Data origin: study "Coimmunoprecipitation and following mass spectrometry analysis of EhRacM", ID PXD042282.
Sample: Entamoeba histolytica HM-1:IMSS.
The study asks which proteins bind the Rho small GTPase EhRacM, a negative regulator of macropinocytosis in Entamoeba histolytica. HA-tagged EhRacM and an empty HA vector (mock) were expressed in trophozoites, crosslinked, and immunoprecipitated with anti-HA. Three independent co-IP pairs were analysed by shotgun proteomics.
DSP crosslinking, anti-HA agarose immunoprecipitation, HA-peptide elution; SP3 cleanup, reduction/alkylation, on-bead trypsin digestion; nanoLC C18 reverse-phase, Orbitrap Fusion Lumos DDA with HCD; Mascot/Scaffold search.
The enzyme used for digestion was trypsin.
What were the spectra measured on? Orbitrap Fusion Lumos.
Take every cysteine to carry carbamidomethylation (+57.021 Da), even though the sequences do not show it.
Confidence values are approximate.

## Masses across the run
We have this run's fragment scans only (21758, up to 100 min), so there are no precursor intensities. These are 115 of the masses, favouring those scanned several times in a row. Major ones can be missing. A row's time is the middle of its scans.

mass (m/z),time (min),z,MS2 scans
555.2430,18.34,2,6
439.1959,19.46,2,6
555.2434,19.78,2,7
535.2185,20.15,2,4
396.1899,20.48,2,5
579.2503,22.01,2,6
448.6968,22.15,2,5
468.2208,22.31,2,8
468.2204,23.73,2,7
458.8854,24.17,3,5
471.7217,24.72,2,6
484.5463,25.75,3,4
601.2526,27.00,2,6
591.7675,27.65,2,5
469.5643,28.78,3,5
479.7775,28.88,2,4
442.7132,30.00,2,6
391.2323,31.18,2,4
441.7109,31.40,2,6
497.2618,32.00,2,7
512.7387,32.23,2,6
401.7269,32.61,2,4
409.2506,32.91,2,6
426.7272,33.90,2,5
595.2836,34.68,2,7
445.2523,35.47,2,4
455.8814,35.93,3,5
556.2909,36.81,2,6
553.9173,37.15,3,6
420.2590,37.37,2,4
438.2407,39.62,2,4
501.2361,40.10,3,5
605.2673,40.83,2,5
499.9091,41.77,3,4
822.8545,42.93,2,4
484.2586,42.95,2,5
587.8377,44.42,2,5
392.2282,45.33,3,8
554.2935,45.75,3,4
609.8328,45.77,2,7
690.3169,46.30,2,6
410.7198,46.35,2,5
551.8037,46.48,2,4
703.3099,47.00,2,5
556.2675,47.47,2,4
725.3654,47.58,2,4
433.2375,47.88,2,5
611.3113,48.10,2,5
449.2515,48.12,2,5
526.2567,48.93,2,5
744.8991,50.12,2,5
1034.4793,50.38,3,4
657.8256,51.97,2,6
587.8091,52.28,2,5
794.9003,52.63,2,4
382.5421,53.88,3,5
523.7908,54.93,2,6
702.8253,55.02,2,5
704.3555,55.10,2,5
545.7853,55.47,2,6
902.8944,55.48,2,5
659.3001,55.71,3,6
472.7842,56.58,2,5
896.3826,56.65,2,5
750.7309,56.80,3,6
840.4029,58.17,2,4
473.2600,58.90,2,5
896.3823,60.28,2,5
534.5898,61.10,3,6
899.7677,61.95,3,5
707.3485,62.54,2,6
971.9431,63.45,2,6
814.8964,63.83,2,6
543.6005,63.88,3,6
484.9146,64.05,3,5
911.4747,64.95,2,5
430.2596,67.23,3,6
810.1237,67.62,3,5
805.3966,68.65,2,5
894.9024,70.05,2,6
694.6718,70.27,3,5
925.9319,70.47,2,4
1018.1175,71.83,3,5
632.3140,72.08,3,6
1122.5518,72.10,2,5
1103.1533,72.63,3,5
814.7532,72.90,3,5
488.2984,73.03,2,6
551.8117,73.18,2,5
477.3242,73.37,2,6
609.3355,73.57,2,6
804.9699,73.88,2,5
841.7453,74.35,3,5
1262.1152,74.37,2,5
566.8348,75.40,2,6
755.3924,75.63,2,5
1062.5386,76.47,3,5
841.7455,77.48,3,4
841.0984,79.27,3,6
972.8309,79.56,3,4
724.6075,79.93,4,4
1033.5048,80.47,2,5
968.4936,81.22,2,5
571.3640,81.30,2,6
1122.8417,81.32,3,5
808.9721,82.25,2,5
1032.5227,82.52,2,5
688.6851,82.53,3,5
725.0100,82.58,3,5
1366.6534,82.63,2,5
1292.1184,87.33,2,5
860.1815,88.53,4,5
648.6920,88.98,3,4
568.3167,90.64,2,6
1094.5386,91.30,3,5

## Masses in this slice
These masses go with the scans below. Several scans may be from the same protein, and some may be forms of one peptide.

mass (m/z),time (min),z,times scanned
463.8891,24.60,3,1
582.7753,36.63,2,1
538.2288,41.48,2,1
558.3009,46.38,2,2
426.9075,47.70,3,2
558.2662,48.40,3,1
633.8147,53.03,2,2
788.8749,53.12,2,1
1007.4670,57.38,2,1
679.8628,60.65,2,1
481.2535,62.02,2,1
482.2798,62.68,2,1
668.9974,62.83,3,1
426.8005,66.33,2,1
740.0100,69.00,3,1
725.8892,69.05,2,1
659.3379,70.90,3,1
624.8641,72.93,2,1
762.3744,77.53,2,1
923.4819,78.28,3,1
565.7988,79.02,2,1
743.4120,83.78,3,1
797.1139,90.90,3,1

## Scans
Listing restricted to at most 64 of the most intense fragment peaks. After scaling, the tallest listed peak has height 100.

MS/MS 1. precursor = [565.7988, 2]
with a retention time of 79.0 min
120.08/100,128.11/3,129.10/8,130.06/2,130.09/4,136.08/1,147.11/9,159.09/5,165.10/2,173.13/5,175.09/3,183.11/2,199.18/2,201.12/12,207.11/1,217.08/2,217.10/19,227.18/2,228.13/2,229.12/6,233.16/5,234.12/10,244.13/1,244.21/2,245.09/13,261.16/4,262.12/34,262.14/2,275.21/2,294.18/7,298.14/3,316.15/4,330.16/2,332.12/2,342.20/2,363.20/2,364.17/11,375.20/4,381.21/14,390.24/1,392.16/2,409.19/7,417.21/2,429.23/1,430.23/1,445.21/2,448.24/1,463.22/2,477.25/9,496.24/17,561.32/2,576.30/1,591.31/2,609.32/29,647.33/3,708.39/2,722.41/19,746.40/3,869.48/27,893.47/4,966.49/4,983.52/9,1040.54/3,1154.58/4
Peptide call: FNFLIDSFK
Confidence in the match: 99%
Peaks accounted for: 120.08 (imm(F)) | 129.10 (y1-H2O) | 130.09 (y1-NH3) | 147.11 (y1) | 199.18 (int(LI-CO)) | 201.12 (int(ID-CO)) | 227.18 (int(LI)) | 229.12 (int(ID)) | 233.16 (int(FL-CO)) | 234.12 (a2) | 245.09 (b2-NH3) | 261.16 (int(FL)) | 262.12 (b2) | 294.18 (y2) | 298.14 (int(IDS-H2O)) | 316.15 (int(IDS)) | 342.20 (int(LID)) | 363.20 (y3-H2O) | 375.20 (int(NFL)) | 381.21 (y3) | 392.16 (b3-NH3) | 409.19 (b3) | 429.23 (int(LIDS)) | 463.22 (int(IDSF)) | 496.24 (y4) | 591.31 (y5-H2O) | 609.32 (y5) | 722.41 (y6) | 869.48 (y7) | 966.49 (y8-NH3) | 983.52 (y8)

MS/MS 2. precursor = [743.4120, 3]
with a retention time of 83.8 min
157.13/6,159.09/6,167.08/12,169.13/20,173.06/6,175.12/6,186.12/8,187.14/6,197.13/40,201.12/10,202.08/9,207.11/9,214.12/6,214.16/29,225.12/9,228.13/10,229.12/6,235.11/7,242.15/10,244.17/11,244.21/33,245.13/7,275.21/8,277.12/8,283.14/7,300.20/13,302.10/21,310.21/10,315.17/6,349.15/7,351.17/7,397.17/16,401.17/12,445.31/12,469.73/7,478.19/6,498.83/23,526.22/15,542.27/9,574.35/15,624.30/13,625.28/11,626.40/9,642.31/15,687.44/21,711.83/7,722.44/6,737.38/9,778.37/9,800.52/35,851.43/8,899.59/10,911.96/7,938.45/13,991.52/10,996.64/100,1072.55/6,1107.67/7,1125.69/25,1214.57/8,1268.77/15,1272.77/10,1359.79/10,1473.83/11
Peptide call: QIGDEVINSFEPVLIEGLKK
Confidence in the match: 99%
Peaks accounted for: 169.13 (int(PV-CO)) | 173.06 (int(GD)) | 197.13 (int(PV)) | 201.12 (int(EV-CO)) | 202.08 (int(NS)) | 207.11 (int(SF-CO)) | 214.16 (a2) | 225.12 (b2-NH3) | 228.13 (int(IN)) | 229.12 (int(EV)) | 235.11 (int(SF)) | 242.15 (b2) | 275.21 (y2) | 277.12 (int(FE)) | 302.10 (int(GDE)) | 310.21 (int(PVL)) | 315.17 (int(INS)) | 349.15 (int(NSF)) | 397.17 (b4-NH3) | 401.17 (int(GDEV)) | 445.31 (y4) | 478.19 (int(NSFE)) | 498.83 (y9++) | 526.22 (b5-NH3) | 574.35 (y5) | 624.30 (b6-H2O) | 625.28 (b6-NH3) | 642.31 (b6) | 687.44 (y6) | 737.38 (b7-H2O) | 800.52 (y7) | 851.43 (b8-H2O) | 899.59 (y8) | 938.45 (b9-H2O) | 996.64 (y9) | 1107.67 (y10-H2O) | 1125.69 (y10) | 1214.57 (b11-H2O) | 1272.77 (y11) | 1359.79 (y12) | 1473.83 (y13)

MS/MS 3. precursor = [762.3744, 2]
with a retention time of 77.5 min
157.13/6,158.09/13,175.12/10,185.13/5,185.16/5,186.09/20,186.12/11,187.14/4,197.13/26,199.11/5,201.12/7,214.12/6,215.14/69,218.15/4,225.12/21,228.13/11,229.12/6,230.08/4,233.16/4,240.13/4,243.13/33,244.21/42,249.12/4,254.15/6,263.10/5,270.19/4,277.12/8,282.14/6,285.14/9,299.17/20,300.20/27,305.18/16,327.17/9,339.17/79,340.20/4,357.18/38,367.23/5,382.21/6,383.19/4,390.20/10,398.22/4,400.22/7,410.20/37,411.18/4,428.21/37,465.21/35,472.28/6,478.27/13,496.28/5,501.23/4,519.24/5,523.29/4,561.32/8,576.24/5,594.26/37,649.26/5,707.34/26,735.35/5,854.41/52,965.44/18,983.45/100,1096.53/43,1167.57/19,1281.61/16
Peptide call: ELNAIEFIECSAK
Confidence in the match: 99%
Peaks accounted for: 157.13 (int(AI-CO)) | 158.09 (int(NA-CO)) | 185.13 (int(AI)) | 186.09 (int(NA)) | 201.12 (y2-NH3) | 215.14 (a2) | 218.15 (y2) | 225.12 (b2-H2O) | 228.13 (int(LN)) | 243.13 (b2) | 249.12 (int(EF-CO)) | 277.12 (int(EF)) | 299.17 (int(LNA)) | 305.18 (y3) | 339.17 (b3-H2O) | 357.18 (b3) | 390.20 (int(IEF)) | 400.22 (a4) | 410.20 (b4-H2O) | 411.18 (b4-NH3) | 428.21 (b4) | 465.21 (y4) | 523.29 (b5-H2O) | 576.24 (y5-H2O) | 594.26 (y5) | 707.34 (y6) | 854.41 (y7) | 965.44 (y8-H2O) | 983.45 (y8) | 1096.53 (y9) | 1167.57 (y10) | 1281.61 (y11)

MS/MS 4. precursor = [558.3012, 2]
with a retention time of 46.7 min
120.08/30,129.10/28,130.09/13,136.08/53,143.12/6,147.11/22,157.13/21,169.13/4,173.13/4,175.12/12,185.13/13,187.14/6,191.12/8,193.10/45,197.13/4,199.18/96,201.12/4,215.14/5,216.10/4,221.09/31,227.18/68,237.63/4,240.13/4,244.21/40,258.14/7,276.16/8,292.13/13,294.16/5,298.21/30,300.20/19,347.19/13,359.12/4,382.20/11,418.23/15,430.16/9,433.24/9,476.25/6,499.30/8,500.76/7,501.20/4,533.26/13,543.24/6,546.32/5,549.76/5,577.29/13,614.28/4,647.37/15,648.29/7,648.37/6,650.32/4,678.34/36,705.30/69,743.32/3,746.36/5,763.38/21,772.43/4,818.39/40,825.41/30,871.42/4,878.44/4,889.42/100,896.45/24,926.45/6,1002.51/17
Peptide call: ILAIGDDAAEK
Confidence in the match: 99%
Peaks accounted for: 129.10 (y1-H2O) | 130.09 (y1-NH3) | 147.11 (y1) | 157.13 (int(LA-CO)) | 185.13 (int(LA)) | 199.18 (a2) | 227.18 (b2) | 258.14 (y2-H2O) | 276.16 (y2) | 298.21 (b3) | 347.19 (y3) | 359.12 (int(GDDA)) | 418.23 (y4) | 533.26 (y5) | 648.29 (y6) | 705.30 (y7) | 818.39 (y8) | 871.42 (y9-H2O) | 889.42 (y9) | 1002.51 (y10)
Probable second peptide in the scan: GYAFTTTAER, 2+, precursor 558.77. Ions: 175.12 (y1) | 221.09 (b2) | 292.13 (b3) | 476.25 (y4) | 577.29 (y5) | 678.34 (y6) | 825.41 (y7) | 896.45 (y8)

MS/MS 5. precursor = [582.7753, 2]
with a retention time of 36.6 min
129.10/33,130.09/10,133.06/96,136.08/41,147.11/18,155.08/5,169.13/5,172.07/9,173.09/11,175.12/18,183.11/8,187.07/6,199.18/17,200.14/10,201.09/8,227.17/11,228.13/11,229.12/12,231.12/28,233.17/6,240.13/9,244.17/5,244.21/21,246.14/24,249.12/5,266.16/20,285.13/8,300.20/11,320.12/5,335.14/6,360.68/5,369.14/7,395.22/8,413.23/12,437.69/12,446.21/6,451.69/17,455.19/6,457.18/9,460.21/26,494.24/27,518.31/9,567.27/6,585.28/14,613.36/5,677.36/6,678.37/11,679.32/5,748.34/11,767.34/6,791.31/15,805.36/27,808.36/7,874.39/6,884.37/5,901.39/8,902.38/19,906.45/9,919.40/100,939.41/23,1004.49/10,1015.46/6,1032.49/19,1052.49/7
Peptide call: KHFGDYGNLN
Confidence in the match: 99%
Peaks accounted for: 133.06 (y1) | 136.08 (imm(Y)) | 172.07 (int(GN)) | 228.13 (y2-H2O) | 229.12 (y2-NH3) | 246.14 (y2) | 266.16 (b2) | 285.13 (int(HF)) | 320.12 (int(FGD)) | 335.14 (int(YGN)) | 395.22 (b3-H2O) | 413.23 (b3) | 451.69 (b8-NH3++) | 457.18 (int(HFGD)) | 460.21 (b8++) | 567.27 (b5-H2O) | 585.28 (b5) | 748.34 (b6) | 805.36 (b7) | 901.39 (b8-H2O) | 902.38 (b8-NH3) | 919.40 (b8) | 1004.49 (a9) | 1015.46 (b9-NH3) | 1032.49 (b9)

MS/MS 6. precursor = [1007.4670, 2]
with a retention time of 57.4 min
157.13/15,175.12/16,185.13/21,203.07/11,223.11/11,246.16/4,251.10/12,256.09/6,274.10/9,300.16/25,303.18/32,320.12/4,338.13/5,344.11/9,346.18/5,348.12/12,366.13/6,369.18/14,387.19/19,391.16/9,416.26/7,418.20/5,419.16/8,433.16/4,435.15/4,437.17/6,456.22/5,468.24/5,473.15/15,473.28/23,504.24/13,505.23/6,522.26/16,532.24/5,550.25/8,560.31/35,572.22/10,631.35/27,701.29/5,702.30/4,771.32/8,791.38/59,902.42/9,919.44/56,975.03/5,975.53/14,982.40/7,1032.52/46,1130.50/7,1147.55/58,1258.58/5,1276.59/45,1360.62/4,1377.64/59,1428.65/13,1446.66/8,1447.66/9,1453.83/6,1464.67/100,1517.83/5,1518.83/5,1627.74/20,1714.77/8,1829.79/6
Peptide call: LADSYSTEDLQCASGLGAR
Confidence in the match: 99%
Peaks accounted for: 157.13 (a2) | 175.12 (y1) | 185.13 (b2) | 203.07 (int(DS)) | 223.11 (int(SY-CO)) | 246.16 (y2) | 251.10 (int(SY)) | 256.09 (int(ADS-H2O)) | 274.10 (int(ADS)) | 300.16 (b3) | 303.18 (y3) | 320.12 (int(SYS-H2O)) | 338.13 (int(SYS)) | 348.12 (int(DSY-H2O)) | 366.13 (int(DSY)) | 369.18 (b4-H2O) | 387.19 (b4) | 416.26 (y4) | 433.16 (int(STED)) | 437.17 (int(ADSY)) | 473.28 (y5) | 522.26 (a5) | 532.24 (b5-H2O) | 550.25 (b5) | 560.31 (y6) | 631.35 (y7) | 791.38 (y8) | 902.42 (y9-NH3) | 919.44 (y9) | 982.40 (b9) | 1032.52 (y10) | 1147.55 (y11) | 1258.58 (y12-H2O) | 1276.59 (y12) | 1360.62 (y13-NH3) | 1377.64 (y13) | 1446.66 (y14-H2O) | 1447.66 (y14-H2O iso1) | 1464.67 (y14) | 1627.74 (y15) | 1714.77 (y16) | 1829.79 (y17)

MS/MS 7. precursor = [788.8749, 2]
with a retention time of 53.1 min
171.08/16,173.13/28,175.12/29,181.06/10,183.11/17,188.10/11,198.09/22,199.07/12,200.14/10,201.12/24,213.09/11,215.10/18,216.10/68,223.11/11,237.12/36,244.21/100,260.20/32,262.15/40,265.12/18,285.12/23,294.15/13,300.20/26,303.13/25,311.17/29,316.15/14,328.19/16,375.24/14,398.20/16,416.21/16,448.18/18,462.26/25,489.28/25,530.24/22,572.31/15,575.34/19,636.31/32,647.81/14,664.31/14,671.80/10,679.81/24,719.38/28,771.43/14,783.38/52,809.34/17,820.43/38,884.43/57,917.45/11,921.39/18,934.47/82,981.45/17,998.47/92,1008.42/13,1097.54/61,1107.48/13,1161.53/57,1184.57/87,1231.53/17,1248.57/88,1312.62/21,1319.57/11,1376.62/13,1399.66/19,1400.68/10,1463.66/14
Peptide call: ISQSYNTFM[Oxidation]NLSR
Confidence in the match: 99%
Peaks accounted for: 173.13 (a2) | 175.12 (y1) | 183.11 (b2-H2O) | 201.12 (b2) | 262.15 (y2) | 285.12 (int(SQS-H2O)) | 303.13 (int(SQS)) | 311.17 (b3-H2O) | 375.24 (y3) | 398.20 (b4-H2O) | 416.21 (b4) | 489.28 (y4) | 572.31 (y5-CH4SO) | 636.31 (y5) | 679.81 (y11-H2O++) | 719.38 (y6-CH4SO) | 783.38 (y6) | 820.43 (y7-CH4SO) | 884.43 (y7) | 934.47 (y8-CH4SO) | 981.45 (y8-NH3) | 998.47 (y8) | 1097.54 (y9-CH4SO) | 1161.53 (y9) | 1184.57 (y10-CH4SO) | 1231.53 (y10-NH3) | 1248.57 (y10) | 1312.62 (y11-CH4SO) | 1376.62 (y11) | 1399.66 (y12-CH4SO) | 1463.66 (y12)

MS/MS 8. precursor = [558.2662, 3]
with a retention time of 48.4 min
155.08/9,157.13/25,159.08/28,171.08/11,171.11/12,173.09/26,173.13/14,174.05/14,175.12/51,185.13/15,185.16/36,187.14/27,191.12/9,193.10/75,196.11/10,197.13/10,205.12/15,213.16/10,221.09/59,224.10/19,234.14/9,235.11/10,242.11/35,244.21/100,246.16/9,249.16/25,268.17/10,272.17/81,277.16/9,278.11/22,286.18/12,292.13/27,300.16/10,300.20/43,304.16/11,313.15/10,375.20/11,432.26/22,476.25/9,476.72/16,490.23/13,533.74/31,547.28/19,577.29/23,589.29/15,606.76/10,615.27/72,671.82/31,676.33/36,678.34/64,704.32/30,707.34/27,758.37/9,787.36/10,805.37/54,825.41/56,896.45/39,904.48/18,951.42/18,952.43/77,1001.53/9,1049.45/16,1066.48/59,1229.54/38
Peptide call: ASTALYNFEEDKER
Confidence in the match: 99%
Peaks accounted for: 155.08 (int(TA-H2O)) | 157.13 (int(AL-CO)) | 159.08 (b2) | 173.09 (int(TA)) | 175.12 (y1) | 185.13 (int(AL)) | 242.11 (b3-H2O) | 249.16 (int(LY-CO)) | 268.17 (int(TAL-H2O)) | 277.16 (int(LY)) | 278.11 (int(YN)) | 286.18 (int(TAL)) | 304.16 (y2) | 313.15 (b4-H2O) | 432.26 (y3) | 476.72 (y7++) | 533.74 (y8++) | 547.28 (y4) | 589.29 (b6-H2O) | 606.76 (y9-NH3++) | 615.27 (y9++) | 671.82 (y10++) | 676.33 (y5) | 704.32 (b7-NH3) | 707.34 (y11++) | 787.36 (y6-H2O) | 805.37 (y6) | 952.43 (y7) | 1049.45 (y8-NH3) | 1066.48 (y8) | 1229.54 (y9)

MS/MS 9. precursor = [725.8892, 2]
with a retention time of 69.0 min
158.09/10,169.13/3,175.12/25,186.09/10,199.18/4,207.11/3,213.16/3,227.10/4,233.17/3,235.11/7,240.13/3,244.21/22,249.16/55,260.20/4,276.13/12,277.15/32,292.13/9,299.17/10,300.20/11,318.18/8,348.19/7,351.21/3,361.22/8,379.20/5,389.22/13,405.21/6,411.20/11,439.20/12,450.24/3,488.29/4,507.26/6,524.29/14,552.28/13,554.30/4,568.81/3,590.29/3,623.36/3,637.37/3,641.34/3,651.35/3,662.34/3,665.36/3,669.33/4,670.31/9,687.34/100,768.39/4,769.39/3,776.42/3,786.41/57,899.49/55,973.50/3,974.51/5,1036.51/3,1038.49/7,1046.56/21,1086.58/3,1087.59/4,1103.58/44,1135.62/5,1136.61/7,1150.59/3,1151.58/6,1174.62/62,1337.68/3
Peptide call: IYAGFIVPSVNDR
Confidence in the match: 99%
Peaks accounted for: 158.09 (y1-NH3) | 175.12 (y1) | 207.11 (int(YA-CO)) | 213.16 (int(IV)) | 235.11 (int(YA)) | 249.16 (a2) | 276.13 (int(AGF)) | 277.15 (b2) | 292.13 (int(YAG)) | 318.18 (int(GFI)) | 348.19 (b3) | 389.22 (int(AGFI)) | 405.21 (b4) | 439.20 (int(YAGF)) | 524.29 (a5) | 552.28 (b5) | 590.29 (y5) | 637.37 (a6) | 665.36 (b6) | 669.33 (y6-H2O) | 670.31 (y6-NH3) | 687.34 (y6) | 768.39 (y7-H2O) | 769.39 (y7-NH3) | 786.41 (y7) | 899.49 (y8) | 1046.56 (y9) | 1103.58 (y10) | 1174.62 (y11) | 1337.68 (y12)

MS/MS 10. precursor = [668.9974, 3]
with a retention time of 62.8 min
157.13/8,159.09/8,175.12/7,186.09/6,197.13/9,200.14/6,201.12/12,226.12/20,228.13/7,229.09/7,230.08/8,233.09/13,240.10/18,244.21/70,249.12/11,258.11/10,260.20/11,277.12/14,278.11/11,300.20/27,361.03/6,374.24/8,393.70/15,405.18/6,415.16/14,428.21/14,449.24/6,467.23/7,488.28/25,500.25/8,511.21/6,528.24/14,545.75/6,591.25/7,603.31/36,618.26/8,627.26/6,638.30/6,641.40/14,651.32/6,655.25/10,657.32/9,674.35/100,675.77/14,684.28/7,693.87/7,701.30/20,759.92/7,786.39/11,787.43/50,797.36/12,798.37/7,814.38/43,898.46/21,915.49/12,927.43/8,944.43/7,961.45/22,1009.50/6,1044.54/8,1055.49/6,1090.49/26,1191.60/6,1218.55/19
Peptide call: YNQTHGIFEQLADNNIK
Confidence in the match: 99%
Peaks accounted for: 200.14 (int(NI-CO)) | 228.13 (int(NI)) | 229.09 (int(NN)) | 230.08 (int(DN)) | 240.10 (int(EQ-H2O)) | 249.12 (int(FE-CO)) | 258.11 (int(EQ)) | 260.20 (y2) | 277.12 (int(FE)) | 278.11 (b2) | 374.24 (y3) | 405.18 (int(FEQ)) | 415.16 (int(ADNN)) | 428.21 (int(QLAD)) | 449.24 (y8-H2O++) | 488.28 (y4) | 545.75 (b9++) | 603.31 (y5) | 657.32 (y6-NH3) | 674.35 (y6) | 684.28 (b6-NH3) | 701.30 (b6) | 786.39 (a7) | 787.43 (y7) | 797.36 (b7-NH3) | 814.38 (b7) | 898.46 (y8-NH3) | 915.49 (y8) | 944.43 (b8-NH3) | 961.45 (b8) | 1044.54 (y9) | 1090.49 (b9) | 1191.60 (y10) | 1218.55 (b10)

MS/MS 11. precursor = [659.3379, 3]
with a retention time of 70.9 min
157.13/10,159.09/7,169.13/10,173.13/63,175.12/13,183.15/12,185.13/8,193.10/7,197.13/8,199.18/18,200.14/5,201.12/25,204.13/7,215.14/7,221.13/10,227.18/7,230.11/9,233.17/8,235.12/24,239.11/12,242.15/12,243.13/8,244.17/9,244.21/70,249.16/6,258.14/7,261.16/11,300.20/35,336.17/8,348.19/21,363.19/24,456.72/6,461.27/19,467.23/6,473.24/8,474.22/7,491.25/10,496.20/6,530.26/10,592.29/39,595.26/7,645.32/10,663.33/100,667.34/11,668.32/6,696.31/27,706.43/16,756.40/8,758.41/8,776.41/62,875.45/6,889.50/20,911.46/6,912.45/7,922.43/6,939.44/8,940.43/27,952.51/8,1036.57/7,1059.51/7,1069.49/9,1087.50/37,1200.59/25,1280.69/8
Peptide call: SLCPHTPFFLIATQSEK
Confidence in the match: 99%
Peaks accounted for: 157.13 (int(IA-CO)) | 173.13 (a2) | 185.13 (int(IA)) | 199.18 (int(LI-CO)) | 201.12 (b2) | 227.18 (int(LI)) | 230.11 (int(TQ)) | 235.12 (int(PH)) | 239.11 (int(HT)) | 258.14 (y2-H2O) | 336.17 (int(PHT)) | 363.19 (y3) | 473.24 (y4-H2O) | 474.22 (y4-NH3) | 491.25 (y4) | 496.20 (int(CPHT)) | 592.29 (y5) | 595.26 (b5) | 645.32 (y6-H2O) | 663.33 (y6) | 668.32 (a6) | 696.31 (b6) | 758.41 (y7-H2O) | 776.41 (y7) | 889.50 (y8) | 922.43 (b8-H2O) | 940.43 (b8) | 1036.57 (y9) | 1059.51 (a9) | 1069.49 (b9-H2O) | 1087.50 (b9) | 1200.59 (b10) | 1280.69 (y11)

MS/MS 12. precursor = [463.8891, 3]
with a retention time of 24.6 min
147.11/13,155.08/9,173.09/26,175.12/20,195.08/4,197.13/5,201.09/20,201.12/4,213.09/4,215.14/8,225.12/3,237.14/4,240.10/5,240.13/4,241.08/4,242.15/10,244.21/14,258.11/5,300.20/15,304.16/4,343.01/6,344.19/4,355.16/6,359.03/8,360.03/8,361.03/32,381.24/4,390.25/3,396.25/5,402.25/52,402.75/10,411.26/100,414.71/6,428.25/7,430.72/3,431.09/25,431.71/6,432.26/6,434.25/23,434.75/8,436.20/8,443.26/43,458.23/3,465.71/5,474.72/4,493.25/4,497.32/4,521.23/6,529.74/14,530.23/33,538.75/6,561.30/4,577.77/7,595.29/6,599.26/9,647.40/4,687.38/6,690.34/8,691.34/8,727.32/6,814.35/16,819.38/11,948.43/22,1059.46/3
Peptide call: AEIQEEEEKER
Confidence in the match: 99%
Peaks accounted for: 173.09 (a2) | 175.12 (y1) | 201.09 (b2) | 304.16 (y2) | 432.26 (y3) | 465.71 (y7-H2O++) | 474.72 (y7++) | 529.74 (y8-H2O++) | 530.23 (y8-NH3++) | 538.75 (y8++) | 561.30 (y4) | 595.29 (y9++) | 599.26 (b10-H2O++) | 690.34 (y5) | 819.38 (y6) | 948.43 (y7) | 1059.46 (y8-NH3)

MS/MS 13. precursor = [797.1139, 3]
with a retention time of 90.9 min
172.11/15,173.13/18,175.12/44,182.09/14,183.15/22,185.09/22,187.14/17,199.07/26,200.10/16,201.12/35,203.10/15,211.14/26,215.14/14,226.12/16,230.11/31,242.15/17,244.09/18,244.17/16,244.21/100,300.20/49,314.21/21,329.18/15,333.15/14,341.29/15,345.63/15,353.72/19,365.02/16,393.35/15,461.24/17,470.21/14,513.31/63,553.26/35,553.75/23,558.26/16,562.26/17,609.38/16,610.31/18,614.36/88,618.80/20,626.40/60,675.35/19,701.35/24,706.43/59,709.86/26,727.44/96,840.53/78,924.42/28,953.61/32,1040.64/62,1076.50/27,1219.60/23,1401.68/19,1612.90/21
Peptide call: QAPEHLQGFDLLSLLITPIQR
Confidence in the match: 99%
Peaks accounted for: 172.11 (a2) | 173.13 (int(LS-CO)) | 175.12 (y1) | 182.09 (b2-H2O) | 183.15 (int(PI-CO)) | 187.14 (int(IT-CO)) | 200.10 (b2) | 201.12 (int(LS)) | 211.14 (int(PI)) | 215.14 (int(IT)) | 242.15 (int(LQ)) | 314.21 (int(LLS)) | 333.15 (int(QGF)) | 513.31 (y4) | 553.26 (b10-H2O++) | 553.75 (b10-NH3++) | 562.26 (b10++) | 614.36 (y5) | 618.80 (b11++) | 675.35 (b12++) | 709.86 (b13-H2O++) | 727.44 (y6) | 840.53 (y7) | 953.61 (y8) | 1040.64 (y9)

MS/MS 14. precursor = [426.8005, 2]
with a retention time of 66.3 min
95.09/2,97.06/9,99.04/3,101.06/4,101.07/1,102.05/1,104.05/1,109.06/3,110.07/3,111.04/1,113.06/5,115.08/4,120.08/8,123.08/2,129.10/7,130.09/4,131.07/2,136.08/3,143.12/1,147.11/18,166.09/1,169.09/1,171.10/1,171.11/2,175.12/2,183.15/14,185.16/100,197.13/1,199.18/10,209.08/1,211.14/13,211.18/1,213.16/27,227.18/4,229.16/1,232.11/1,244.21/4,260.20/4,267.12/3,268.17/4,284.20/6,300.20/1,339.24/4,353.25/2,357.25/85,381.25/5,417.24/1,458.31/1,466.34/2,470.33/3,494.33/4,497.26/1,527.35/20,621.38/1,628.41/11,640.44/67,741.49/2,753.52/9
Peptide call: VILGIPIK
Confidence in the match: 99%
Peaks accounted for: 129.10 (y1-H2O) | 130.09 (y1-NH3) | 143.12 (int(LG-CO)) | 147.11 (y1) | 171.11 (int(LG)) | 183.15 (int(IP-CO)) | 185.16 (a2) | 199.18 (int(IL-CO)) | 211.14 (int(IP)) | 213.16 (b2) | 227.18 (int(IL)) | 260.20 (y2) | 268.17 (int(GIP)) | 284.20 (int(ILG)) | 339.24 (y3-H2O) | 357.25 (y3) | 381.25 (int(LGIP)) | 470.33 (y4) | 527.35 (y5) | 640.44 (y6) | 753.52 (y7)

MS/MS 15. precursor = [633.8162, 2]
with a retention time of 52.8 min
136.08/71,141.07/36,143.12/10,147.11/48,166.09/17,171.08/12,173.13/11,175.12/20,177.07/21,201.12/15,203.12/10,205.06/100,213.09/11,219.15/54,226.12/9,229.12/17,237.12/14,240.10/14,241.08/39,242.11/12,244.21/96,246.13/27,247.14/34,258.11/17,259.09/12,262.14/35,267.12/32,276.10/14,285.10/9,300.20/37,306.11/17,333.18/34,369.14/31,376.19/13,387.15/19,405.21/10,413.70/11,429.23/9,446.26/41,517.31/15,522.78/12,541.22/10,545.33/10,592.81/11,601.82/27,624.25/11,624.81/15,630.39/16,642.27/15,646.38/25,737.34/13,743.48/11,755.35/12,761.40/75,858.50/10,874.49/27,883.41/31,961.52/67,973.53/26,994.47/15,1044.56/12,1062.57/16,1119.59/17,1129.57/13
Peptide call: M[Oxidation]GTSIDTVLADK
Confidence in the match: 99%
Peaks accounted for: 141.07 (b2-CH4SO) | 147.11 (y1) | 177.07 (a2) | 205.06 (b2) | 242.11 (b3-CH4SO) | 262.14 (y2) | 306.11 (b3) | 333.18 (y3) | 429.23 (y4-NH3) | 446.26 (y4) | 522.78 (y10-H2O++) | 545.33 (y5) | 601.82 (p-CH4SO++) | 624.81 (p-H2O++) | 646.38 (y6) | 761.40 (y7) | 874.49 (y8) | 961.52 (y9) | 1044.56 (y10-H2O) | 1062.57 (y10) | 1119.59 (y11)

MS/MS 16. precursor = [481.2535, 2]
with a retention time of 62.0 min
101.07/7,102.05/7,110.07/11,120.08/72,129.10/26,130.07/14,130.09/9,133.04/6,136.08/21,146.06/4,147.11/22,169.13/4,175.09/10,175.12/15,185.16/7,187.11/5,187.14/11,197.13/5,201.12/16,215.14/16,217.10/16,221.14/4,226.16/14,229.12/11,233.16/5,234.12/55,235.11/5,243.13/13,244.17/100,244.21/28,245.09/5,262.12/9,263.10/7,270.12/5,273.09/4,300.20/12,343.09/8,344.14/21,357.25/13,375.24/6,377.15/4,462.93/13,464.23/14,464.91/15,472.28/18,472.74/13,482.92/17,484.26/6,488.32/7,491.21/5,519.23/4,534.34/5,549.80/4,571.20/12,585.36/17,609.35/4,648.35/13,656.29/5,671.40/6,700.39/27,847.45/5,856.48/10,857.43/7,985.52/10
Peptide call: NFDIDIPK
Confidence in the match: 99%
Peaks accounted for: 120.08 (imm(F)) | 129.10 (y1-H2O) | 130.09 (y1-NH3) | 147.11 (y1) | 201.12 (int(DI-CO)) | 226.16 (y2-H2O) | 229.12 (int(DI)) | 234.12 (a2) | 235.11 (int(FD-CO)) | 244.17 (y2) | 245.09 (b2-NH3) | 262.12 (b2) | 263.10 (int(FD)) | 344.14 (int(DID)) | 357.25 (y3) | 377.15 (b3) | 472.28 (y4) | 472.74 (p-NH3++) | 491.21 (int(FDID)) | 585.36 (y5) | 700.39 (y6) | 847.45 (y7)

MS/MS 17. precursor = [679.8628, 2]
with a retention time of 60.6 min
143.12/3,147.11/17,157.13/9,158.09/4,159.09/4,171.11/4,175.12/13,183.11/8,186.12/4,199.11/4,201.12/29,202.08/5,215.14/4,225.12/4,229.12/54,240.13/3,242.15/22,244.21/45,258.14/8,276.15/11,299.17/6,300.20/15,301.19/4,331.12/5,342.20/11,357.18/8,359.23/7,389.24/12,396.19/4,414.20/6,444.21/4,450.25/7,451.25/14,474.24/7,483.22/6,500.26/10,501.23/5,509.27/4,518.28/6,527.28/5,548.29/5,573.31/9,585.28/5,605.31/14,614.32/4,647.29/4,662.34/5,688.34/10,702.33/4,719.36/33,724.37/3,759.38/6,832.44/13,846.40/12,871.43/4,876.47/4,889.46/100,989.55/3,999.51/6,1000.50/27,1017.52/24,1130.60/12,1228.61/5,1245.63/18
Peptide call: IDLQGINSEIEK
Confidence in the match: 99%
Peaks accounted for: 143.12 (int(GI-CO)) | 147.11 (y1) | 171.11 (int(GI)) | 201.12 (a2) | 202.08 (int(NS)) | 229.12 (b2) | 242.15 (int(LQ)) | 258.14 (y2-H2O) | 276.15 (y2) | 299.17 (int(LQG)) | 331.12 (int(NSE)) | 342.20 (b3) | 357.18 (int(DLQ)) | 389.24 (y3) | 414.20 (int(DLQG)) | 444.21 (int(INSE)) | 500.26 (y9-H2O++) | 509.27 (y9++) | 518.28 (y4) | 527.28 (b5) | 605.31 (y5) | 614.32 (y11-H2O++) | 702.33 (y6-NH3) | 719.36 (y6) | 832.44 (y7) | 889.46 (y8) | 999.51 (y9-H2O) | 1000.50 (y9-NH3) | 1017.52 (y9) | 1130.60 (y10) | 1228.61 (y11-NH3) | 1245.63 (y11)

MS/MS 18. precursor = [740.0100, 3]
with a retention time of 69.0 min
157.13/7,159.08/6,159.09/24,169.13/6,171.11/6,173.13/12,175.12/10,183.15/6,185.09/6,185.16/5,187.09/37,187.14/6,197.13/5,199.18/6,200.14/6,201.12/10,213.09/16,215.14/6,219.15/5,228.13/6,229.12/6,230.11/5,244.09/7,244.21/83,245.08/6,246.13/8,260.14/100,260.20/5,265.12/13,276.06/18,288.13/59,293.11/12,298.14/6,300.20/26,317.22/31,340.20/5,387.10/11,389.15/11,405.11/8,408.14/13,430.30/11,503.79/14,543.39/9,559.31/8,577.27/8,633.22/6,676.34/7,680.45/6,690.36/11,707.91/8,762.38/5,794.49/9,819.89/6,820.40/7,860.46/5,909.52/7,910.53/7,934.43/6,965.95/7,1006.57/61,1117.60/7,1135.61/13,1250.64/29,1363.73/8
Peptide call: TWYEDCLDEPDNHLIGLK
Confidence in the match: 99%
Peaks accounted for: 159.09 (imm(W)) | 171.11 (int(IG)) | 185.09 (int(PD-CO)) | 201.12 (int(LD-CO)) | 213.09 (int(PD)) | 229.12 (int(LD)) | 245.08 (int(ED)) | 260.14 (a2) | 260.20 (y2) | 265.12 (int(YE-CO)) | 276.06 (int(DC)) | 288.13 (b2) | 293.11 (int(YE)) | 317.22 (y3) | 387.10 (int(EDC-H2O)) | 389.15 (int(DCL)) | 405.11 (int(EDC)) | 408.14 (int(YED)) | 430.30 (y4) | 503.79 (y9++) | 543.39 (y5) | 559.31 (y10-H2O++) | 577.27 (int(PDNHL)) | 680.45 (y6) | 690.36 (int(PDNHLI)) | 762.38 (y13++) | 794.49 (y7) | 819.89 (y14++) | 820.40 (y14++ iso1) | 909.52 (y8) | 965.95 (y16++) | 1006.57 (y9) | 1117.60 (y10-H2O) | 1135.61 (y10) | 1250.64 (y11) | 1363.73 (y12)

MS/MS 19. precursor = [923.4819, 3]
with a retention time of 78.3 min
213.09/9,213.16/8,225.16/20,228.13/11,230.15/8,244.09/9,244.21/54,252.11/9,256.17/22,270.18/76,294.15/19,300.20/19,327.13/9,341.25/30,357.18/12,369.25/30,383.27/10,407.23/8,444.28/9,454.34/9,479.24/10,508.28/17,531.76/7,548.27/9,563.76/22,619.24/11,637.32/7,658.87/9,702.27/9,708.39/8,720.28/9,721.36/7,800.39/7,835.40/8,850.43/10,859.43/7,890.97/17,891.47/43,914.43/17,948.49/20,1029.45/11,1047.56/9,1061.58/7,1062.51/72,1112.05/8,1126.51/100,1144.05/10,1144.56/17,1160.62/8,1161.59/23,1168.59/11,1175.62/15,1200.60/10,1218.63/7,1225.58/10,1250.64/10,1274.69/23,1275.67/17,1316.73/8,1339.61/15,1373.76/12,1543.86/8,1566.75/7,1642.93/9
Peptide call: LGVVLNELLNHNINVPDNYETLM[Oxidation]K
Confidence in the match: 99%
Peaks accounted for: 230.15 (y2-CH4SO) | 256.17 (int(GVV)) | 270.18 (b3) | 294.15 (y2) | 327.13 (int(PDN)) | 341.25 (a4) | 357.18 (int(LNE)) | 369.25 (b4) | 407.23 (y3) | 444.28 (y4-CH4SO) | 479.24 (int(LNHN)) | 508.28 (y4) | 531.76 (y9-CH4SO++) | 563.76 (y9++) | 619.24 (int(PDNYE)) | 637.32 (y5) | 658.87 (b12++) | 708.39 (b7-NH3) | 720.28 (int(PDNYET)) | 800.39 (y6) | 850.43 (y7-CH4SO) | 914.43 (y7) | 1029.45 (y8) | 1062.51 (y9-CH4SO) | 1112.05 (y19-CH4SO++) | 1126.51 (y9) | 1144.05 (y19++) | 1144.56 (y19++ iso1) | 1168.59 (y20-CH4SO++) | 1200.60 (y20++) | 1225.58 (y10) | 1316.73 (b12) | 1339.61 (y11) | 1543.86 (b14) | 1566.75 (y13) | 1642.93 (b15)

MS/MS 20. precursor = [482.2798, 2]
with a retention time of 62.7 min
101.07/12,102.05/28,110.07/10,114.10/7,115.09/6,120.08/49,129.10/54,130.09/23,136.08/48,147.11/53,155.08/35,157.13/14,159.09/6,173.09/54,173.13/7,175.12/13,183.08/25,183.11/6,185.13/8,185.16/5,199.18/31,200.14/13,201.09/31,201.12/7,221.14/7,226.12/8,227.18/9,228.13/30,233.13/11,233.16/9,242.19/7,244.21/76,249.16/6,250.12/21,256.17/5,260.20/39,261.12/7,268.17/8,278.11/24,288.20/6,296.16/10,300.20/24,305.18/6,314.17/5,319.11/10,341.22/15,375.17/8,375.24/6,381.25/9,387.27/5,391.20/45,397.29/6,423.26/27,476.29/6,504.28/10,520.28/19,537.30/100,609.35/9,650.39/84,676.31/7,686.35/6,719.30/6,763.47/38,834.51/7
Peptide call: EALINYLK
Confidence in the match: 99%
Peaks accounted for: 102.05 (a1) | 129.10 (y1-H2O) | 130.09 (y1-NH3) | 136.08 (imm(Y)) | 147.11 (y1) | 157.13 (int(AL-CO)) | 173.09 (a2) | 183.08 (b2-H2O) | 185.13 (int(AL)) | 199.18 (int(LI-CO)) | 200.14 (int(IN-CO)) | 201.09 (b2) | 227.18 (int(LI)) | 228.13 (int(IN)) | 242.19 (y2-H2O) | 250.12 (int(NY-CO)) | 260.20 (y2) | 278.11 (int(NY)) | 296.16 (b3-H2O) | 314.17 (b3) | 341.22 (int(LIN)) | 391.20 (int(INY)) | 423.26 (y3) | 504.28 (int(LINY)) | 520.28 (y4-NH3) | 537.30 (y4) | 650.39 (y5) | 686.35 (b6-H2O) | 763.47 (y6) | 834.51 (y7)

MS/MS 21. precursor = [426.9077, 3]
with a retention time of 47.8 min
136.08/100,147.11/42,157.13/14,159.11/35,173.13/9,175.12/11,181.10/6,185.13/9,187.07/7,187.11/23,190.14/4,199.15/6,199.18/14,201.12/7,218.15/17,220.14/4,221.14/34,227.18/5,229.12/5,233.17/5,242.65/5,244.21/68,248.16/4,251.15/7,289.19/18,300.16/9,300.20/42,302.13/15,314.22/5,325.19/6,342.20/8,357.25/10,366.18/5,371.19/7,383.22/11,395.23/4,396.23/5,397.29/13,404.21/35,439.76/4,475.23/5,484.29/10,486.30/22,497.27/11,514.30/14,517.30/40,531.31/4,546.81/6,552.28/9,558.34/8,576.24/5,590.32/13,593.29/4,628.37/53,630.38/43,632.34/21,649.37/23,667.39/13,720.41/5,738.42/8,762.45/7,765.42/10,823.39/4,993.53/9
Peptide call: VSVDIHPSSPLK
Confidence in the match: 99%
Peaks accounted for: 147.11 (y1) | 159.11 (a2) | 187.11 (b2) | 302.13 (int(SVD)) | 357.25 (y3) | 366.18 (int(DIH)) | 383.22 (y7++) | 439.76 (y8++) | 497.27 (y9++) | 531.31 (y5) | 546.81 (y10++) | 590.32 (y11++) | 628.37 (y6) | 765.42 (y7) | 993.53 (y9)

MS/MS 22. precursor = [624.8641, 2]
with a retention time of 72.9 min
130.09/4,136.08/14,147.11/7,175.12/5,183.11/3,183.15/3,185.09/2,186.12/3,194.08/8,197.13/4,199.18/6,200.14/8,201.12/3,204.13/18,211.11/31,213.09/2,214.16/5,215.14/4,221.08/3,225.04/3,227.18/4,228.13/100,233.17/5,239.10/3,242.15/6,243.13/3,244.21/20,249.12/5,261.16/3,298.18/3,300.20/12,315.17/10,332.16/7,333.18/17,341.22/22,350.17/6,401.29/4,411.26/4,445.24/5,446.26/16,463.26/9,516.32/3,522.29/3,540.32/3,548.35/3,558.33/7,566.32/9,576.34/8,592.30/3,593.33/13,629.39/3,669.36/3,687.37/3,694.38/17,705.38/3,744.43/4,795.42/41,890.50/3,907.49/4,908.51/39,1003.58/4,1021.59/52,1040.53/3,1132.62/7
Peptide call: VQLLTTFIEGK
Confidence in the match: 99%
Peaks accounted for: 130.09 (y1-NH3) | 147.11 (y1) | 186.12 (y2-H2O) | 197.13 (int(LT-H2O)) | 199.18 (int(LL-CO)) | 200.14 (a2) | 204.13 (y2) | 211.11 (b2-NH3) | 214.16 (int(QL-CO)) | 215.14 (int(LT)) | 227.18 (int(LL)) | 228.13 (b2) | 233.17 (int(FI-CO)) | 242.15 (int(QL)) | 243.13 (int(IE)) | 249.12 (int(TF)) | 261.16 (int(FI)) | 315.17 (y3-H2O) | 332.16 (int(TTF-H2O)) | 333.18 (y3) | 341.22 (b3) | 350.17 (int(TTF)) | 446.26 (y4) | 463.26 (int(LTTF)) | 566.32 (y10-H2O++) | 593.33 (y5) | 694.38 (y6) | 795.42 (y7) | 890.50 (y8-H2O) | 908.51 (y8) | 1003.58 (y9-H2O) | 1021.59 (y9) | 1132.62 (y10-NH3)

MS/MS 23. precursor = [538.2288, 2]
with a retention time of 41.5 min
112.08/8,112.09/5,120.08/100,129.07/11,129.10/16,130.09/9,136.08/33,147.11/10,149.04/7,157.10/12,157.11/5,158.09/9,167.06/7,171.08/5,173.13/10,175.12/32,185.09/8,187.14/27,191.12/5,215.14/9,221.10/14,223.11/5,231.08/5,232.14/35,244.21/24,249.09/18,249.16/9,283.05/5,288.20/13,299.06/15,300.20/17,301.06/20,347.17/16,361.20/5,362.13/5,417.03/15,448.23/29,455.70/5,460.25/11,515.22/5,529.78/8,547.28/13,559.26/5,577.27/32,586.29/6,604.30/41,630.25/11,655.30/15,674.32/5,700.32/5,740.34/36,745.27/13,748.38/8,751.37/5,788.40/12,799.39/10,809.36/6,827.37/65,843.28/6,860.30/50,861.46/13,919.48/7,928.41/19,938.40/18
Peptide call: M[Oxidation]TSYESWR
Confidence in the match: 99%
Peaks accounted for: 112.09 (imm(R-NH3)) | 136.08 (imm(Y)) | 157.11 (y1-H2O) | 158.09 (y1-NH3) | 175.12 (y1) | 185.09 (b2-CH4SO) | 221.10 (a2) | 231.08 (b2-H2O) | 249.09 (b2) | 361.20 (y2) | 448.23 (y3) | 455.70 (y7-H2O++) | 559.26 (y4-H2O) | 577.27 (y4) | 740.34 (y5) | 809.36 (y6-H2O) | 827.37 (y6) | 928.41 (y7)
Probable second peptide in the scan: NRDEDDDFGSIDGR, 3+, precursor 537.56. Ions: 232.14 (y2) | 347.17 (y3) | 460.25 (y4) | 515.22 (b4) | 547.28 (y5) | 604.30 (y6) | 630.25 (b5) | 745.27 (b6) | 751.37 (y7) | 860.30 (b7)

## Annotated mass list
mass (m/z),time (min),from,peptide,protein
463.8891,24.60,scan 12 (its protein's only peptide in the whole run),AEIQEEEEKER,Uncharacterized protein (C4M703) (rests on one peptide)
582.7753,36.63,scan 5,KHFGDYGNLN,Uncharacterized protein (C4LYE6)
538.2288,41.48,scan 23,M[Oxidation]TSYESWR,Uncharacterized protein (C4LV38)
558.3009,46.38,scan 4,ILAIGDDAAEK,small monomeric GTPase (C4LW15)
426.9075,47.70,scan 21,VSVDIHPSSPLK,Uncharacterized protein (C4LYE6)
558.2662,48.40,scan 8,ASTALYNFEEDKER,Uncharacterized protein (C4LV38)
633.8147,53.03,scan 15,M[Oxidation]GTSIDTVLADK,Uncharacterized protein (C4LV38)
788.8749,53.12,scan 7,ISQSYNTFM[Oxidation]NLSR,Uncharacterized protein (C4LV38)
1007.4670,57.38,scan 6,LADSYSTEDLQCASGLGAR,Uncharacterized protein (C4LYE6)
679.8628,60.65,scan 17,IDLQGINSEIEK,Uncharacterized protein (C4LV38)
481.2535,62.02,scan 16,NFDIDIPK,Uncharacterized protein (C4LV38)
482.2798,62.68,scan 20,EALINYLK,Uncharacterized protein (C4LV38)
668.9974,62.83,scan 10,YNQTHGIFEQLADNNIK,Uncharacterized protein (C4LV38)
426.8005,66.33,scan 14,VILGIPIK,Uncharacterized protein (C4LYE6)
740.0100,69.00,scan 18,TWYEDCLDEPDNHLIGLK,Uncharacterized protein (C4LV38)
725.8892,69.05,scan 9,IYAGFIVPSVNDR,Uncharacterized protein (C4LYE6)
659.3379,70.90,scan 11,SLCPHTPFFLIATQSEK,small monomeric GTPase (C4LW15)
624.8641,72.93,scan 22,VQLLTTFIEGK,small monomeric GTPase (C4LW15)
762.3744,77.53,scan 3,ELNAIEFIECSAK,small monomeric GTPase (C4LW15)
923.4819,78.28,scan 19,LGVVLNELLNHNINVPDNYETLM[Oxidation]K,Uncharacterized protein (C4LV38)
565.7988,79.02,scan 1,FNFLIDSFK,Uncharacterized protein (C4LV38)
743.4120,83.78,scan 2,QIGDEVINSFEPVLIEGLKK,Uncharacterized protein (C4LV38)
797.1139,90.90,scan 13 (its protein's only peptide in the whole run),QAPEHLQGFDLLSLLITPIQR,"Rho guanine nucleotide exchange factor, putative (C4M3I1) (rests on one peptide)"

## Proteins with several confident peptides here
- Scans 1, 2, 7, 8, 10, 15, 16, 17, 18, 19, 20 and 23: 12 peptides of Uncharacterized protein (EHI_182570, C4LV38). These scans cover residues 11-19, 70-81, 85-98, 110-127, 139-155, 164-171, 250-277, 289-301, 362-373, 397-404 and 470-493 of its 600 residues.
- Scans 3, 4, 11 and 22: 4 peptides of small monomeric GTPase (EHI_126310, C4LW15). These scans cover residues 6-27, 103-119 and 142-154 of its 212 residues.
- Scans 5, 6, 9, 14 and 21: 5 peptides of Uncharacterized protein (EHI_008120, C4LYE6). These scans cover residues 93-100, 216-259 and 320-329 of its 329 residues.